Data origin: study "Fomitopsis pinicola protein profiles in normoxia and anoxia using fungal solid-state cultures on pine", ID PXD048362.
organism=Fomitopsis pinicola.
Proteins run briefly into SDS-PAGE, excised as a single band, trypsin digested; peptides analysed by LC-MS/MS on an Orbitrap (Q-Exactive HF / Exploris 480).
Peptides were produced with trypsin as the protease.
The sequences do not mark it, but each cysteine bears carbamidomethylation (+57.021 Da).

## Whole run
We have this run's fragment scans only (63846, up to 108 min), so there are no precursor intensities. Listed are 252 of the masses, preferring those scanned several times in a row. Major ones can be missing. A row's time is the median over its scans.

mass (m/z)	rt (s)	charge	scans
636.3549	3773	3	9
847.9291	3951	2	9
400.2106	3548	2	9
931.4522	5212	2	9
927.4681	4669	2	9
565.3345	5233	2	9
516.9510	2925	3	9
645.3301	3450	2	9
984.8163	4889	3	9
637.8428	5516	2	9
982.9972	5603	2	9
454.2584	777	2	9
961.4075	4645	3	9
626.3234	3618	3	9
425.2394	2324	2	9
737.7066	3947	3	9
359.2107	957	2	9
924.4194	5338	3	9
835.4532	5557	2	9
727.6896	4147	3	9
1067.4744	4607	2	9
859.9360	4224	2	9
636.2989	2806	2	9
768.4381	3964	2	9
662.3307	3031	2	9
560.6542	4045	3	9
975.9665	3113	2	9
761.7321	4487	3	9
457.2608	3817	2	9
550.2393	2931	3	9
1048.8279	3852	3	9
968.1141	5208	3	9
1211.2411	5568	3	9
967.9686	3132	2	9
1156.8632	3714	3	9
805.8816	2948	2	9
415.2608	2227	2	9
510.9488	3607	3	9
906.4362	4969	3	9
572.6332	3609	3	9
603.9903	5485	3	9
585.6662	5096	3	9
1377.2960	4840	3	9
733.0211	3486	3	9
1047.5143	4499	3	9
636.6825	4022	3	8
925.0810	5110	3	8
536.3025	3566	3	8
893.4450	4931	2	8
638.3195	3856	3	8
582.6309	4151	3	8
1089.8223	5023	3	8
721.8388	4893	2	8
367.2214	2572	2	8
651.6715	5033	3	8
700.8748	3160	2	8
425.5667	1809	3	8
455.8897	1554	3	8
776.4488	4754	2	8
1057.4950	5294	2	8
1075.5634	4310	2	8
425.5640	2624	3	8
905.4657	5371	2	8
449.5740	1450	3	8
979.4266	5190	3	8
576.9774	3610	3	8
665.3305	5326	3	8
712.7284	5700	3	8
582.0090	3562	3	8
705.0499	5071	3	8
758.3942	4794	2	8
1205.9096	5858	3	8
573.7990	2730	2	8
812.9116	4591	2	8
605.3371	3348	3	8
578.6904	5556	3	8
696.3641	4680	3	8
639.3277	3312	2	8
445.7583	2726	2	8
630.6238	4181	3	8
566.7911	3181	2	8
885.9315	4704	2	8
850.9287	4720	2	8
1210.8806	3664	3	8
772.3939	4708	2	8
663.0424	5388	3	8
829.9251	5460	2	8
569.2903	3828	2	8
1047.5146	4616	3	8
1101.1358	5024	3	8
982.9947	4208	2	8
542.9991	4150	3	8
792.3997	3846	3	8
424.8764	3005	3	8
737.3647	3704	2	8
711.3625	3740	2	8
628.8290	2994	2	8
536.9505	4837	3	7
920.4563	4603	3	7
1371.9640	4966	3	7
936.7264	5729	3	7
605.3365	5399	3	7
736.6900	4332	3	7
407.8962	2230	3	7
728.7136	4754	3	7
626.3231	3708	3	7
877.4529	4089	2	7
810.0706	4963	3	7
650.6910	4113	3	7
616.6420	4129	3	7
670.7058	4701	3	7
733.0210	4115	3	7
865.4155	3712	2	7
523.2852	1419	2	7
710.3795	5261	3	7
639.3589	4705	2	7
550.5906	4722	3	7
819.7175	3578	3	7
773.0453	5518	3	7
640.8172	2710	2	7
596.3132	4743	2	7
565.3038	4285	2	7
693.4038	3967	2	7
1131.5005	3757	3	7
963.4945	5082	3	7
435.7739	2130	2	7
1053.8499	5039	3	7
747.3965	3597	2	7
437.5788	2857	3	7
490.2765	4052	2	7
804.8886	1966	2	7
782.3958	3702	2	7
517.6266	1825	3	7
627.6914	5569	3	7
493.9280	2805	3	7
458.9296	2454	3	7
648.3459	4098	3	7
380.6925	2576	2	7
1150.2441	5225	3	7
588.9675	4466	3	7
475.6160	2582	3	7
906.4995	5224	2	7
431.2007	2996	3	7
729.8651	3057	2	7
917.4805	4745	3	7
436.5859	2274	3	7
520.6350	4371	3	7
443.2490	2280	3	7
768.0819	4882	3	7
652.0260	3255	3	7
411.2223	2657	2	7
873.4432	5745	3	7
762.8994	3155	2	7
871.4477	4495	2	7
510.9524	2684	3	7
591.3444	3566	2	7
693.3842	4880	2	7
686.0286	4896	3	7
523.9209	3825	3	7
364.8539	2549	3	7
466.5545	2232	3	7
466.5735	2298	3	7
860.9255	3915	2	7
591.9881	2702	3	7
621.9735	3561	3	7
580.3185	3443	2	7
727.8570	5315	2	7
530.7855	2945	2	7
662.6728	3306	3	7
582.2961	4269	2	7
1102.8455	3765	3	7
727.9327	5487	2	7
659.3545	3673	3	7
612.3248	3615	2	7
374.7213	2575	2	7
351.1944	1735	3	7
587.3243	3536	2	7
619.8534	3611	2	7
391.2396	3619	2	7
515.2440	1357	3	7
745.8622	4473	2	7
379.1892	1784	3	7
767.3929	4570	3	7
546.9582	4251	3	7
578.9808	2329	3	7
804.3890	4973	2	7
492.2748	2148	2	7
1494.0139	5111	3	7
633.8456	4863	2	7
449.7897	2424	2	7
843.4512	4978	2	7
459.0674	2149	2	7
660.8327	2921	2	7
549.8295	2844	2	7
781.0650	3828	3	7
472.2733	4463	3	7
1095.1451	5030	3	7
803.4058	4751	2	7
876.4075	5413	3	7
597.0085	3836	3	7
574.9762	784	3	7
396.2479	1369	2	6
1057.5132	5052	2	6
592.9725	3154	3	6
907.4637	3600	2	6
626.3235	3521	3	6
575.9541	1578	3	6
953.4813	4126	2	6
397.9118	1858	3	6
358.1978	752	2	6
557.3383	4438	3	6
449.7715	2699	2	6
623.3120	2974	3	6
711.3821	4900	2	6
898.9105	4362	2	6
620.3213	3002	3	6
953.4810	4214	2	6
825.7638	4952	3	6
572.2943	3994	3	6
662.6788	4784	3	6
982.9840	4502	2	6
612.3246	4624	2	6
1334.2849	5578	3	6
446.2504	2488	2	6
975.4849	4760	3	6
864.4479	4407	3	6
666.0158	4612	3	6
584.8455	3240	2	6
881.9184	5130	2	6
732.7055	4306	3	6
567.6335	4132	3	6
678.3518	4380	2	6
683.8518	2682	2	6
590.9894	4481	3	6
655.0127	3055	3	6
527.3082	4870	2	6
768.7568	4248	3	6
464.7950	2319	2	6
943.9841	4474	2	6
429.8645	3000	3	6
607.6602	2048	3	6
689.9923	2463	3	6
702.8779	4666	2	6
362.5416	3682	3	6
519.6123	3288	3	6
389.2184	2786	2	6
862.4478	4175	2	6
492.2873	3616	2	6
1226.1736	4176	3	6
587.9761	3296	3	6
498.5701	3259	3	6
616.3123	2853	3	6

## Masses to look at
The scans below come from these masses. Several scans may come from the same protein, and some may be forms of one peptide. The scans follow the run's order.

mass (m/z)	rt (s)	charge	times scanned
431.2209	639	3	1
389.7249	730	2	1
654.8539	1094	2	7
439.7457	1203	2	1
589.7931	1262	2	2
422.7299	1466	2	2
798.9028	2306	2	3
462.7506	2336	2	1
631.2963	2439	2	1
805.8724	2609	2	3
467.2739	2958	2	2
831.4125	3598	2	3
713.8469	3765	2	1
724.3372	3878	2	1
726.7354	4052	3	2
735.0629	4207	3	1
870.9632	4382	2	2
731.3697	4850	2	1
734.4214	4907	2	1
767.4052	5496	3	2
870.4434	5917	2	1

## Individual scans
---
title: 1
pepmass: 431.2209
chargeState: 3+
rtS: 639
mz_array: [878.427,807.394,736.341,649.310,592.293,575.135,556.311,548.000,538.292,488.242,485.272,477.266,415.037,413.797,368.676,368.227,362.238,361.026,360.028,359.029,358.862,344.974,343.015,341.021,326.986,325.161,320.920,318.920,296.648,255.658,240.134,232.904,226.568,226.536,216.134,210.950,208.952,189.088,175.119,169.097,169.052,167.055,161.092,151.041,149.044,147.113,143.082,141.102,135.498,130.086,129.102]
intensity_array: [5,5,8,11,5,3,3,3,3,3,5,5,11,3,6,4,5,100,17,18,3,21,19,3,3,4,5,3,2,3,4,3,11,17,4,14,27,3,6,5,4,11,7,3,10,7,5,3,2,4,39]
Assigned peaks: 147.113 -> y1; 362.238 -> y3; 477.266 -> y4; 592.293 -> y5; 296.648 -> y5^2+; 649.310 -> y6; 325.161 -> y6^2+; 736.341 -> y7; 368.676 -> y7^2+; 807.394 -> y8; 878.427 -> y9; 488.242 -> y10^2+; 189.088 -> b2; 485.272 -> b5; 556.311 -> b6; 129.102 -> y1-H2O; 130.086 -> y1-NH3; 538.292 -> b6-H2O; 161.092 -> a2
Proposed sequence: STKPAASGDDSKK [0.99]
Source protein: Histone H2B (FOMPIDRAFT_1029428, S8EBT4, Fomitopsis schrenkii)

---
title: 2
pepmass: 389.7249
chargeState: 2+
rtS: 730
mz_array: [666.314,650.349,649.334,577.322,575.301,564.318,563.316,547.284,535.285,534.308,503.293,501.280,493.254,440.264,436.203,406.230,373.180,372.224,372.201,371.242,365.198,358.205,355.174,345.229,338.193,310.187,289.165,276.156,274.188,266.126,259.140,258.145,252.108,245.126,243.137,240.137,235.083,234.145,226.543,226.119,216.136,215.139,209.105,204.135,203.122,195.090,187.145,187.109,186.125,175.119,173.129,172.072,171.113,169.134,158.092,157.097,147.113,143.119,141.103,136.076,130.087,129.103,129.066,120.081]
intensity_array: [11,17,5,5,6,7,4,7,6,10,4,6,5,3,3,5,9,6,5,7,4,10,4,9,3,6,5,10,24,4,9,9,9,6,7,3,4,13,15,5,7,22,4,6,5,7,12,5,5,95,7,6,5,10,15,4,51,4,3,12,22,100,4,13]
Assigned peaks: 175.119 -> y1; 563.316 -> y5; 650.349 -> y6; 216.136 -> b2; 158.092 -> y1-NH3; 245.126 -> y2-NH3
Proposed sequence: KSTISSR [0.25]; or KPFTASK [0.10]; or something else [0.65]
More than one peptide fits the precursor and some of the fragments.
Source protein: Histone H2B (FOMPIDRAFT_1029428, S8EBT4, Fomitopsis schrenkii), if the peptide is right

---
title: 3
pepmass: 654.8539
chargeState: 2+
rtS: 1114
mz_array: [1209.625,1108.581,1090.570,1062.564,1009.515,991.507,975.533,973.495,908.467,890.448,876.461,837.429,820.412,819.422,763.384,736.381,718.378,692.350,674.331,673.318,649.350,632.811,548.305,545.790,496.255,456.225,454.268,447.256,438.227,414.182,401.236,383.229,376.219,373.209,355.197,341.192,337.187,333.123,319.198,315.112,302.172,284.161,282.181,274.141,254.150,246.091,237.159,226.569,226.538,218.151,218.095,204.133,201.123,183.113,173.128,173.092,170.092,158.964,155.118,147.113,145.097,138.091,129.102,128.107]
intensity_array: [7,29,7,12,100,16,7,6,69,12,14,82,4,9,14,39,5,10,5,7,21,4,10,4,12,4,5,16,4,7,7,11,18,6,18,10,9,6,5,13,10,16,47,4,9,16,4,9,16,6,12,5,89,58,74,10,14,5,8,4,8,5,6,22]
Assigned peaks: -
Proposed sequence: none found

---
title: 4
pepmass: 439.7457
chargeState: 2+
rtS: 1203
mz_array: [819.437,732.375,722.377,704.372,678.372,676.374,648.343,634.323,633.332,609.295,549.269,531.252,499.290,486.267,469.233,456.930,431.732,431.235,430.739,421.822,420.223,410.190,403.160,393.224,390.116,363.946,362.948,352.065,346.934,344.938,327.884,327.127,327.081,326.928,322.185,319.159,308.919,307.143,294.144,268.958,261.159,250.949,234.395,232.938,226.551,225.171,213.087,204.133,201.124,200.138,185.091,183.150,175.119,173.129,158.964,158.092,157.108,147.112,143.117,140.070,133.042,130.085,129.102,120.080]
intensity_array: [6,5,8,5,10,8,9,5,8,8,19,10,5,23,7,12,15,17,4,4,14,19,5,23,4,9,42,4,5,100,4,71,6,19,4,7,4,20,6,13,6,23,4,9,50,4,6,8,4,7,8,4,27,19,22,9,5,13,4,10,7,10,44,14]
Assigned peaks: 175.119 -> y1; 393.224 -> y3; 609.295 -> y5; 722.377 -> y6; 486.267 -> b4; 633.332 -> b5; 704.372 -> b6; 157.108 -> y1-H2O; 158.092 -> y1-NH3; 469.233 -> b4-NH3; 676.374 -> a6; 430.739 -> prec-H2O^2+; 431.235 -> prec-NH3^2+; 120.080 -> imm F
Proposed sequence: RITDFAR [0.95]
Source protein: Uncharacterized protein (FOMPIDRAFT_1084330, S8G5L3, Fomitopsis schrenkii)

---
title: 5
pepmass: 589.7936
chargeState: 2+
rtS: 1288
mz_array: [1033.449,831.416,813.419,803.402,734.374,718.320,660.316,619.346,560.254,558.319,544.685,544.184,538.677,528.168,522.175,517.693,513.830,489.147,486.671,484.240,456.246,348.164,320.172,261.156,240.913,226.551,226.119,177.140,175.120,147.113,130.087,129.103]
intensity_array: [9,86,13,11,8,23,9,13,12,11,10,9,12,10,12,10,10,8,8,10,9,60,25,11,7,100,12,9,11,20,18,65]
Assigned peaks: 147.113 -> y1; 261.156 -> y2; 619.346 -> y6; 734.374 -> y7; 348.164 -> b3; 560.254 -> b5; 718.320 -> b7; 831.416 -> b8; 129.103 -> y1-H2O; 130.087 -> y1-NH3; 813.419 -> y8-H2O; 320.172 -> a3
Proposed sequence: (-17.03)-QVHPDTGISNK [0.99]
Source protein: Histone H2B (FOMPIDRAFT_1029428, S8EBT4, Fomitopsis schrenkii)

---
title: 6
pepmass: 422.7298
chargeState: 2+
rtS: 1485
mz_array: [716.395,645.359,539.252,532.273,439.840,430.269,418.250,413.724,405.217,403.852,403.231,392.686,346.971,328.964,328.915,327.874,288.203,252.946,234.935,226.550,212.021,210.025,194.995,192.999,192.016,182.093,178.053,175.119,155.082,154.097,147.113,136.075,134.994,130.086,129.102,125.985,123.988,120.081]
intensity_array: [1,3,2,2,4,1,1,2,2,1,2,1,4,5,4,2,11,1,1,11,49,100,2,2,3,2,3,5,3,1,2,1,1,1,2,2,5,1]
Assigned peaks: 175.119 -> y1; 288.203 -> y2; 403.231 -> y3; 532.273 -> y4; 645.359 -> y5; 716.395 -> y6; 182.093 -> b2-H2O; 539.252 -> b5-H2O; 413.724 -> prec-H2O^2+
Proposed sequence: QALEDIR [0.90]
Source protein: Structural maintenance of chromosomes protein (FOMPIDRAFT_1037945, S8DX93, Fomitopsis schrenkii)

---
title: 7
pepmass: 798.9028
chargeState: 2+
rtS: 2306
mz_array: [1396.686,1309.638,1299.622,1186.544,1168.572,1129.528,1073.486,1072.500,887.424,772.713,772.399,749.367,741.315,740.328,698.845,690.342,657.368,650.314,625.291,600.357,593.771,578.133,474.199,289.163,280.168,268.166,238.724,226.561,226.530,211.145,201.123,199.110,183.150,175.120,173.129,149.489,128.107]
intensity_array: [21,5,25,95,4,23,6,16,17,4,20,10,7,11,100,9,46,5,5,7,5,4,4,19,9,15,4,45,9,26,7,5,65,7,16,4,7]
Assigned peaks: 175.120 -> y1; 289.163 -> y2; 600.357 -> y5; 657.368 -> y6; 772.399 -> y7; 887.424 -> y8; 1072.500 -> y10; 1129.528 -> y11; 1186.544 -> y12; 593.771 -> y12^2+; 1299.622 -> y13; 650.314 -> y13^2+; 1396.686 -> y14; 698.845 -> y14^2+; 749.367 -> y15^2+; 201.123 -> b2; 690.342 -> y14-NH3^2+; 280.168 -> b3-H2O; 173.129 -> a2; 183.150 -> PL-CO internal; 199.110 -> TP internal; 211.145 -> PL internal; 268.166 -> PLG internal
Proposed sequence: VTPLGGGQDDGPTINR [0.99]
Source protein: galacturonan 1,4-alpha-galacturonidase (FOMPIDRAFT_101707, S8DSM3, Fomitopsis schrenkii)

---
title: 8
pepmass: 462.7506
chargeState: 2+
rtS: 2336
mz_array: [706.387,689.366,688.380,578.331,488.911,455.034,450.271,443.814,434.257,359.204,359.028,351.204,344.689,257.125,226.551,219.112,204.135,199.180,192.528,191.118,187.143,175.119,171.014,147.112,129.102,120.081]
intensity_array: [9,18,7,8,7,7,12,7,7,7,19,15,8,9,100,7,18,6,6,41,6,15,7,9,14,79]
Assigned peaks: 147.112 -> y1; 204.135 -> y2; 351.204 -> y3; 450.271 -> y4; 578.331 -> y5; 706.387 -> y6; 219.112 -> b2; 129.102 -> y1-H2O; 689.366 -> y6-NH3; 191.118 -> a2; 257.125 -> QQ internal; 120.081 -> imm F
Proposed sequence: AFQQVFGK [0.99]
Source protein: Structural maintenance of chromosomes protein (FOMPIDRAFT_1037945, S8DX93, Fomitopsis schrenkii)

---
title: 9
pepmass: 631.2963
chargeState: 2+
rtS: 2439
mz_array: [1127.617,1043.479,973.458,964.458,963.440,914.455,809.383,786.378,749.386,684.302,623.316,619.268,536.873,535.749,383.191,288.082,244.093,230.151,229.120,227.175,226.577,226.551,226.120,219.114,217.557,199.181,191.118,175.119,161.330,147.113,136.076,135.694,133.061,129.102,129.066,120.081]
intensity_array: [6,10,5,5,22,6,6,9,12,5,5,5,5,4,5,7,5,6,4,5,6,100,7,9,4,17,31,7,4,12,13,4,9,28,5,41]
Assigned peaks: 147.113 -> y1; 623.316 -> y5; 786.378 -> y6; 1043.479 -> y8; 219.114 -> b2; 129.102 -> y1-H2O; 230.151 -> y2-H2O; 191.118 -> a2; 120.081 -> imm F; 136.076 -> imm Y
Proposed sequence: AFEQYNNFTK [0.90]
Source protein: Structural maintenance of chromosomes protein (FOMPIDRAFT_1037945, S8DX93, Fomitopsis schrenkii)

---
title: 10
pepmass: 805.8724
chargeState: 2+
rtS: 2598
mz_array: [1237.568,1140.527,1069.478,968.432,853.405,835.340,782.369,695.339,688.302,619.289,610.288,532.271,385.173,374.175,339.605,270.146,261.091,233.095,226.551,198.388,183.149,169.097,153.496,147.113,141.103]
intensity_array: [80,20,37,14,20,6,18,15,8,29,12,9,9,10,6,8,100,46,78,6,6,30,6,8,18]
Assigned peaks: 147.113 -> y1; 532.271 -> y4; 695.339 -> y5; 782.369 -> y6; 853.405 -> y7; 968.432 -> y8; 1069.478 -> y9; 1140.527 -> y10; 1237.568 -> y11; 619.289 -> y11^2+; 261.091 -> b2; 374.175 -> b3; 610.288 -> y11-H2O^2+; 233.095 -> a2; 141.103 -> PA-CO internal; 169.097 -> PA internal; 270.146 -> PAT internal; 385.173 -> PATD internal
Proposed sequence: MELPATDASYEQQK [0.75]; or something else [0.25]

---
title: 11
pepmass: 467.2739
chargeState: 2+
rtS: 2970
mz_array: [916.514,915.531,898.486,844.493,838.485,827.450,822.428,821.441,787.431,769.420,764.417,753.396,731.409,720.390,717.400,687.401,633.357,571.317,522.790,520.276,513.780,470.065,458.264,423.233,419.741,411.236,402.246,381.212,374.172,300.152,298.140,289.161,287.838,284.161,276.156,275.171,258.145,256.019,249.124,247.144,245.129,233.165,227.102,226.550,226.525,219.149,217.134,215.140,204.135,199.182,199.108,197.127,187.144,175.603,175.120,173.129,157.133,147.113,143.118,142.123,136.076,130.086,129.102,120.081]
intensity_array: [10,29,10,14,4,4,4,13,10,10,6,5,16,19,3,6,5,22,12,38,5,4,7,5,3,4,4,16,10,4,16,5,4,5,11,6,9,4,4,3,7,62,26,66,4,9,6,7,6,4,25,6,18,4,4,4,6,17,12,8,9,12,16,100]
Assigned peaks: 147.113 -> y1; 204.135 -> y2; 275.171 -> y3; 687.401 -> y7; 247.144 -> b2; 787.431 -> b8; 129.102 -> y1-H2O; 130.086 -> y1-NH3; 258.145 -> y3-NH3; 769.420 -> b8-H2O; 219.149 -> a2; 458.264 -> prec-H2O^2+; 300.152 -> EGI internal; 120.081 -> imm F
Proposed sequence: VFEGIIAGK [0.35]; or something else [0.65]
Source protein: P-loop containing nucleoside triphosphate hydrolase protein (FOMPIDRAFT_1157451, S8EGU3, Fomitopsis schrenkii), if the peptide is right
Probably co-isolated: LTSLPFEK/2 at m/z 467.77, with 215.140 -> b2; 276.156 -> y2; 520.276 -> y4; 633.357 -> y5; 720.390 -> y6; 821.441 -> y7

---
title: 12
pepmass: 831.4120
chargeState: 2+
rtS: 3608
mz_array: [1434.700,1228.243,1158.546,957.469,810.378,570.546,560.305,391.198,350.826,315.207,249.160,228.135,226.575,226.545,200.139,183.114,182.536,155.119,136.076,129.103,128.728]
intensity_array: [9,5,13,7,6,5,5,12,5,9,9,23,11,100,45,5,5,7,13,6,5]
Assigned peaks: 315.207 -> y3; 560.305 -> y6; 957.469 -> y9; 1158.546 -> y11; 1434.700 -> y13; 228.135 -> b2; 391.198 -> b3; 129.103 -> y1-H2O; 200.139 -> a2; 136.076 -> imm Y
Proposed sequence: NIYINSFSYSSAPAK [0.90]
Source protein: galacturonan 1,4-alpha-galacturonidase (FOMPIDRAFT_101707, S8DSM3, Fomitopsis schrenkii)

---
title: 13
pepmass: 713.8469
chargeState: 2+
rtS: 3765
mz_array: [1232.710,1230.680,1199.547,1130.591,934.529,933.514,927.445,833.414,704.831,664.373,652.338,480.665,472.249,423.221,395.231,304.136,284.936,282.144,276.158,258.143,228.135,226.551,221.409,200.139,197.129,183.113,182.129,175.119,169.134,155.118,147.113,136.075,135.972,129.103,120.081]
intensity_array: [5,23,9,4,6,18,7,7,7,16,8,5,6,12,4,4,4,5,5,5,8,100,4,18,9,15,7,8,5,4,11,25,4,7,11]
Assigned peaks: 147.113 -> y1; 276.158 -> y2; 423.221 -> y3; 927.445 -> y7; 1199.547 -> y10; 228.135 -> b2; 129.103 -> y1-H2O; 258.143 -> y2-H2O; 282.144 -> b3-NH3; 200.139 -> a2; 704.831 -> prec-H2O^2+; 120.081 -> imm F
Proposed sequence: QVASNFEEVFEK [0.90]
Source protein: Structural maintenance of chromosomes protein (FOMPIDRAFT_1037945, S8DX93, Fomitopsis schrenkii)

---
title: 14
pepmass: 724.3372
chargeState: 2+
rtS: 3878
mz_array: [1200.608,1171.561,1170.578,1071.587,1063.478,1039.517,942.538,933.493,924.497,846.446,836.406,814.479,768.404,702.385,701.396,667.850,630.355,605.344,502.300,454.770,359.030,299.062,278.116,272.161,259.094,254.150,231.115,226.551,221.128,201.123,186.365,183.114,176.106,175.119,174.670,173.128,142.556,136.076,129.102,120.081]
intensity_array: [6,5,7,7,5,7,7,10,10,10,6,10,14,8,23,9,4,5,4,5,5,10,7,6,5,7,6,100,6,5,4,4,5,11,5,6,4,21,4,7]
Assigned peaks: 175.119 -> y1; 605.344 -> y5; 768.404 -> y6; 924.497 -> y8; 1039.517 -> y9; 1170.578 -> y10; 278.116 -> b2; 136.076 -> imm Y
Proposed sequence: YNMDGVYGPLYR [0.99]
Source protein: Structural maintenance of chromosomes protein (FOMPIDRAFT_1037945, S8DX93, Fomitopsis schrenkii)
Probably co-isolated: FTEEQIAQVVER/2 at m/z 724.87, with 502.300 -> y4; 630.355 -> y5; 701.396 -> y6; 814.479 -> y7; 942.538 -> y8; 1071.587 -> y9

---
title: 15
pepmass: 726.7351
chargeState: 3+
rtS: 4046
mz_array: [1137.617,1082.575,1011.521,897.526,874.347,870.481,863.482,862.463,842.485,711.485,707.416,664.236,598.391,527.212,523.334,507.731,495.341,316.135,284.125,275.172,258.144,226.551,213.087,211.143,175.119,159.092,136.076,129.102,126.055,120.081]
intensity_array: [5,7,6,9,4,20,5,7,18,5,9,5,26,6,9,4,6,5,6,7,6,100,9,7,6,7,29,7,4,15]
Assigned peaks: 275.172 -> y2; 598.391 -> y5; 711.485 -> y6; 897.526 -> y8; 523.334 -> b5; 707.416 -> b7; 870.481 -> b8; 1082.575 -> b10; 129.102 -> y1-H2O; 258.144 -> y2-NH3; 175.119 -> b3-H2O^2+; 495.341 -> a5; 842.485 -> a8; 284.125 -> PDA internal; 527.212 -> PDAQD internal; 136.076 -> imm Y
Proposed sequence: LRPGVPSYPDAQDAIPLIQK [0.90]
Source protein: Structural maintenance of chromosomes protein (FOMPIDRAFT_1037945, S8DX93, Fomitopsis schrenkii)

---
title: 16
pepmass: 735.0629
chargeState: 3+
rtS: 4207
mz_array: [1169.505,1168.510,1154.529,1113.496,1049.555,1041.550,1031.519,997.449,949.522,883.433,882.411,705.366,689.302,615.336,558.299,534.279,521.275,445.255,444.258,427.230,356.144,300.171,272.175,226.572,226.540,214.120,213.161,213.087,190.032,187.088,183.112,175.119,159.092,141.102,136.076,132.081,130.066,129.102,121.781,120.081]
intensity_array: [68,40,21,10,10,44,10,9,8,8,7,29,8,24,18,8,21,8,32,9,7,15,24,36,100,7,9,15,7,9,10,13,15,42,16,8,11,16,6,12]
Assigned peaks: -
Proposed sequence: no reliable match

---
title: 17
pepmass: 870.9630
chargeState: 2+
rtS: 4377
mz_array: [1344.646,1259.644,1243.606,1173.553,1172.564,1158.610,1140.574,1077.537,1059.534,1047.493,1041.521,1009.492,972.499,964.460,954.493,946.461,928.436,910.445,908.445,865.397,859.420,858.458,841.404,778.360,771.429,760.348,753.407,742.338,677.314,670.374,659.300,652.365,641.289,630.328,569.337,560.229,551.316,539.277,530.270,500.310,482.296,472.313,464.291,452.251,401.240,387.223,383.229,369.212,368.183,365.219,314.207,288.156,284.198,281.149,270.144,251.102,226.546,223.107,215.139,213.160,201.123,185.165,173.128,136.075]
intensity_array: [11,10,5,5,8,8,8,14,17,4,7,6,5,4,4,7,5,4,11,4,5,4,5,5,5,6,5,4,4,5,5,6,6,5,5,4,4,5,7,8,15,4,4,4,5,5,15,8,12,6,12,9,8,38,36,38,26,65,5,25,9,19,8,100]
Assigned peaks: 908.445 -> y8; 1009.492 -> y9; 1172.564 -> y10; 1243.606 -> y11; 1344.646 -> y12; 284.198 -> b3; 136.075 -> imm Y
Proposed sequence: GILITAYTPTGYDTVR [0.90]
Source protein: NADP-dependent oxidoreductase domain-containing protein (FOMPIDRAFT_86917, S8EHC8, Fomitopsis schrenkii)

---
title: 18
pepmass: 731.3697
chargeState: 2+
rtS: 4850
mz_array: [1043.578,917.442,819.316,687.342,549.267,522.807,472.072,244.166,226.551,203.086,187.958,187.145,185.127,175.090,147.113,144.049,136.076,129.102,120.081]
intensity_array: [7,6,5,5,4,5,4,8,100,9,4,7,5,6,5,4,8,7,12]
Assigned peaks: -
Proposed sequence: unknown

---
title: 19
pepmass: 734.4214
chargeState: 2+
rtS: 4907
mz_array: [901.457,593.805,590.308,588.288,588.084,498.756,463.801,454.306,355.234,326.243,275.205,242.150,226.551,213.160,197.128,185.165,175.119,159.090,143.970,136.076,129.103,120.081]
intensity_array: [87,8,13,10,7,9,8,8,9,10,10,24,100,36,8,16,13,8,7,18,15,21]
Assigned peaks: 175.119 -> y1; 590.308 -> y5; 901.457 -> y8; 213.160 -> b2; 326.243 -> b3; 454.306 -> b4; 185.165 -> a2; 197.128 -> PV internal; 242.150 -> LQ internal; 355.234 -> LLQ internal
Proposed sequence: VLLQIPVDVQMGR [0.99]
Source protein: P-loop containing nucleoside triphosphate hydrolase protein (FOMPIDRAFT_1157451, S8EGU3, Fomitopsis schrenkii)

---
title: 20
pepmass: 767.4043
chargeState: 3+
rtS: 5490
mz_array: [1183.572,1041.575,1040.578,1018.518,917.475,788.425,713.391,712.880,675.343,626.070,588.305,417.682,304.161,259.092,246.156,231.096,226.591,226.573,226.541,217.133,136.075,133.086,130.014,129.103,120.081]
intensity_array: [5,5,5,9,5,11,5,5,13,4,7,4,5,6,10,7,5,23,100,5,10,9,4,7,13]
Assigned peaks: 246.156 -> y2; 588.305 -> y5; 675.343 -> y6; 788.425 -> y7; 917.475 -> y8; 1018.518 -> y9; 713.391 -> b7; 1040.578 -> b10; 1041.575 -> b10 isotope
Proposed sequence: VAKLEGDIVDLETEISNLDAR [0.90]
Source protein: Structural maintenance of chromosomes protein (FOMPIDRAFT_1037945, S8DX93, Fomitopsis schrenkii)

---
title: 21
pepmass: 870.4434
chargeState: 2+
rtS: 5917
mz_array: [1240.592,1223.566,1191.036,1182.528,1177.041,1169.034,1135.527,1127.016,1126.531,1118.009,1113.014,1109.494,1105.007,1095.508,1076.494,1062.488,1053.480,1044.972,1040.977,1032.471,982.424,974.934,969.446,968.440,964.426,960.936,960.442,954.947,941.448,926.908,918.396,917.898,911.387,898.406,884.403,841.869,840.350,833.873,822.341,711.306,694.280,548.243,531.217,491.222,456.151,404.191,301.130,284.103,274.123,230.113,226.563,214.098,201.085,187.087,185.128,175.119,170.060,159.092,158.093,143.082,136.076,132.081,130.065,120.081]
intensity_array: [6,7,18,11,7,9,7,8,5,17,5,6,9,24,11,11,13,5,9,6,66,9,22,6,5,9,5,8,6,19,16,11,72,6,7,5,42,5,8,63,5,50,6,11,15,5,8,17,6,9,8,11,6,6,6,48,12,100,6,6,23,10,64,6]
Assigned peaks: 175.119 -> y1; 1126.531 -> y9; 1240.592 -> y10; 274.123 -> b3; 158.093 -> y1-NH3; 1223.566 -> y10-NH3; 120.081 -> imm F
Proposed sequence: AMAILNSFVNDIFER [0.90]
Source protein: Histone H2B (FOMPIDRAFT_1029428, S8EBT4, Fomitopsis schrenkii)

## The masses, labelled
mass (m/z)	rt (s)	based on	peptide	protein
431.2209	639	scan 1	STKPAASGDDSKK	Histone H2B (S8EBT4)
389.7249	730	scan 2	KSTISSR (only a guess)	Histone H2B (S8EBT4), if the peptide is right
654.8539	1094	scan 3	unknown	-
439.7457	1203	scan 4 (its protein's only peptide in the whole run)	RITDFAR	Uncharacterized protein (S8G5L3) (rests on one peptide)
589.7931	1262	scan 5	(-17.03)-QVHPDTGISNK	Histone H2B (S8EBT4)
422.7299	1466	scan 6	QALEDIR	Structural maintenance of chromosomes protein (S8DX93)
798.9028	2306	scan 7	VTPLGGGQDDGPTINR	galacturonan 1,4-alpha-galacturonidase (S8DSM3)
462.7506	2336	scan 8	AFQQVFGK	Structural maintenance of chromosomes protein (S8DX93)
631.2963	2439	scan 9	AFEQYNNFTK	Structural maintenance of chromosomes protein (S8DX93)
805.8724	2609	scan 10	MELPATDASYEQQK (uncertain)	-
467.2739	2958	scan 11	VFEGIIAGK (only a guess)	P-loop containing nucleoside triphosphate hydrolase protein (S8EGU3), if the peptide is right
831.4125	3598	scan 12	NIYINSFSYSSAPAK	galacturonan 1,4-alpha-galacturonidase (S8DSM3)
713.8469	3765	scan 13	QVASNFEEVFEK	Structural maintenance of chromosomes protein (S8DX93)
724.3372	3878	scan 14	YNMDGVYGPLYR	Structural maintenance of chromosomes protein (S8DX93)
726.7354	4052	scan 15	LRPGVPSYPDAQDAIPLIQK	Structural maintenance of chromosomes protein (S8DX93)
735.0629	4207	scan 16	unknown	-
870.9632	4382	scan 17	GILITAYTPTGYDTVR	NADP-dependent oxidoreductase domain-containing protein (S8EHC8)
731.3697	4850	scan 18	unknown	-
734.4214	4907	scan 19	VLLQIPVDVQMGR	P-loop containing nucleoside triphosphate hydrolase protein (S8EGU3)
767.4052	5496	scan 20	VAKLEGDIVDLETEISNLDAR	Structural maintenance of chromosomes protein (S8DX93)
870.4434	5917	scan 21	AMAILNSFVNDIFER	Histone H2B (S8EBT4)

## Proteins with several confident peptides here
- Scans 1, 5 and 21: 3 peptides of Histone H2B (FOMPIDRAFT_1029428, S8EBT4, Fomitopsis schrenkii). These scans cover residues 33-45 and 65-90 of its 145 residues. Scan 2 may belong here too.
- Scans 6, 8, 9, 13, 14, 15 and 20: 7 peptides of Structural maintenance of chromosomes protein (FOMPIDRAFT_1037945, S8DX93, Fomitopsis schrenkii). These scans cover residues 426-432, 520-531, 586-605, 615-622, 745-765, 983-992 and 1032-1043 of its 1204 residues.
- Scans 7 and 12: 2 peptides of galacturonan 1,4-alpha-galacturonidase (FOMPIDRAFT_101707, S8DSM3, Fomitopsis schrenkii). These scans cover residues 24-39 and 200-214 of its 431 residues.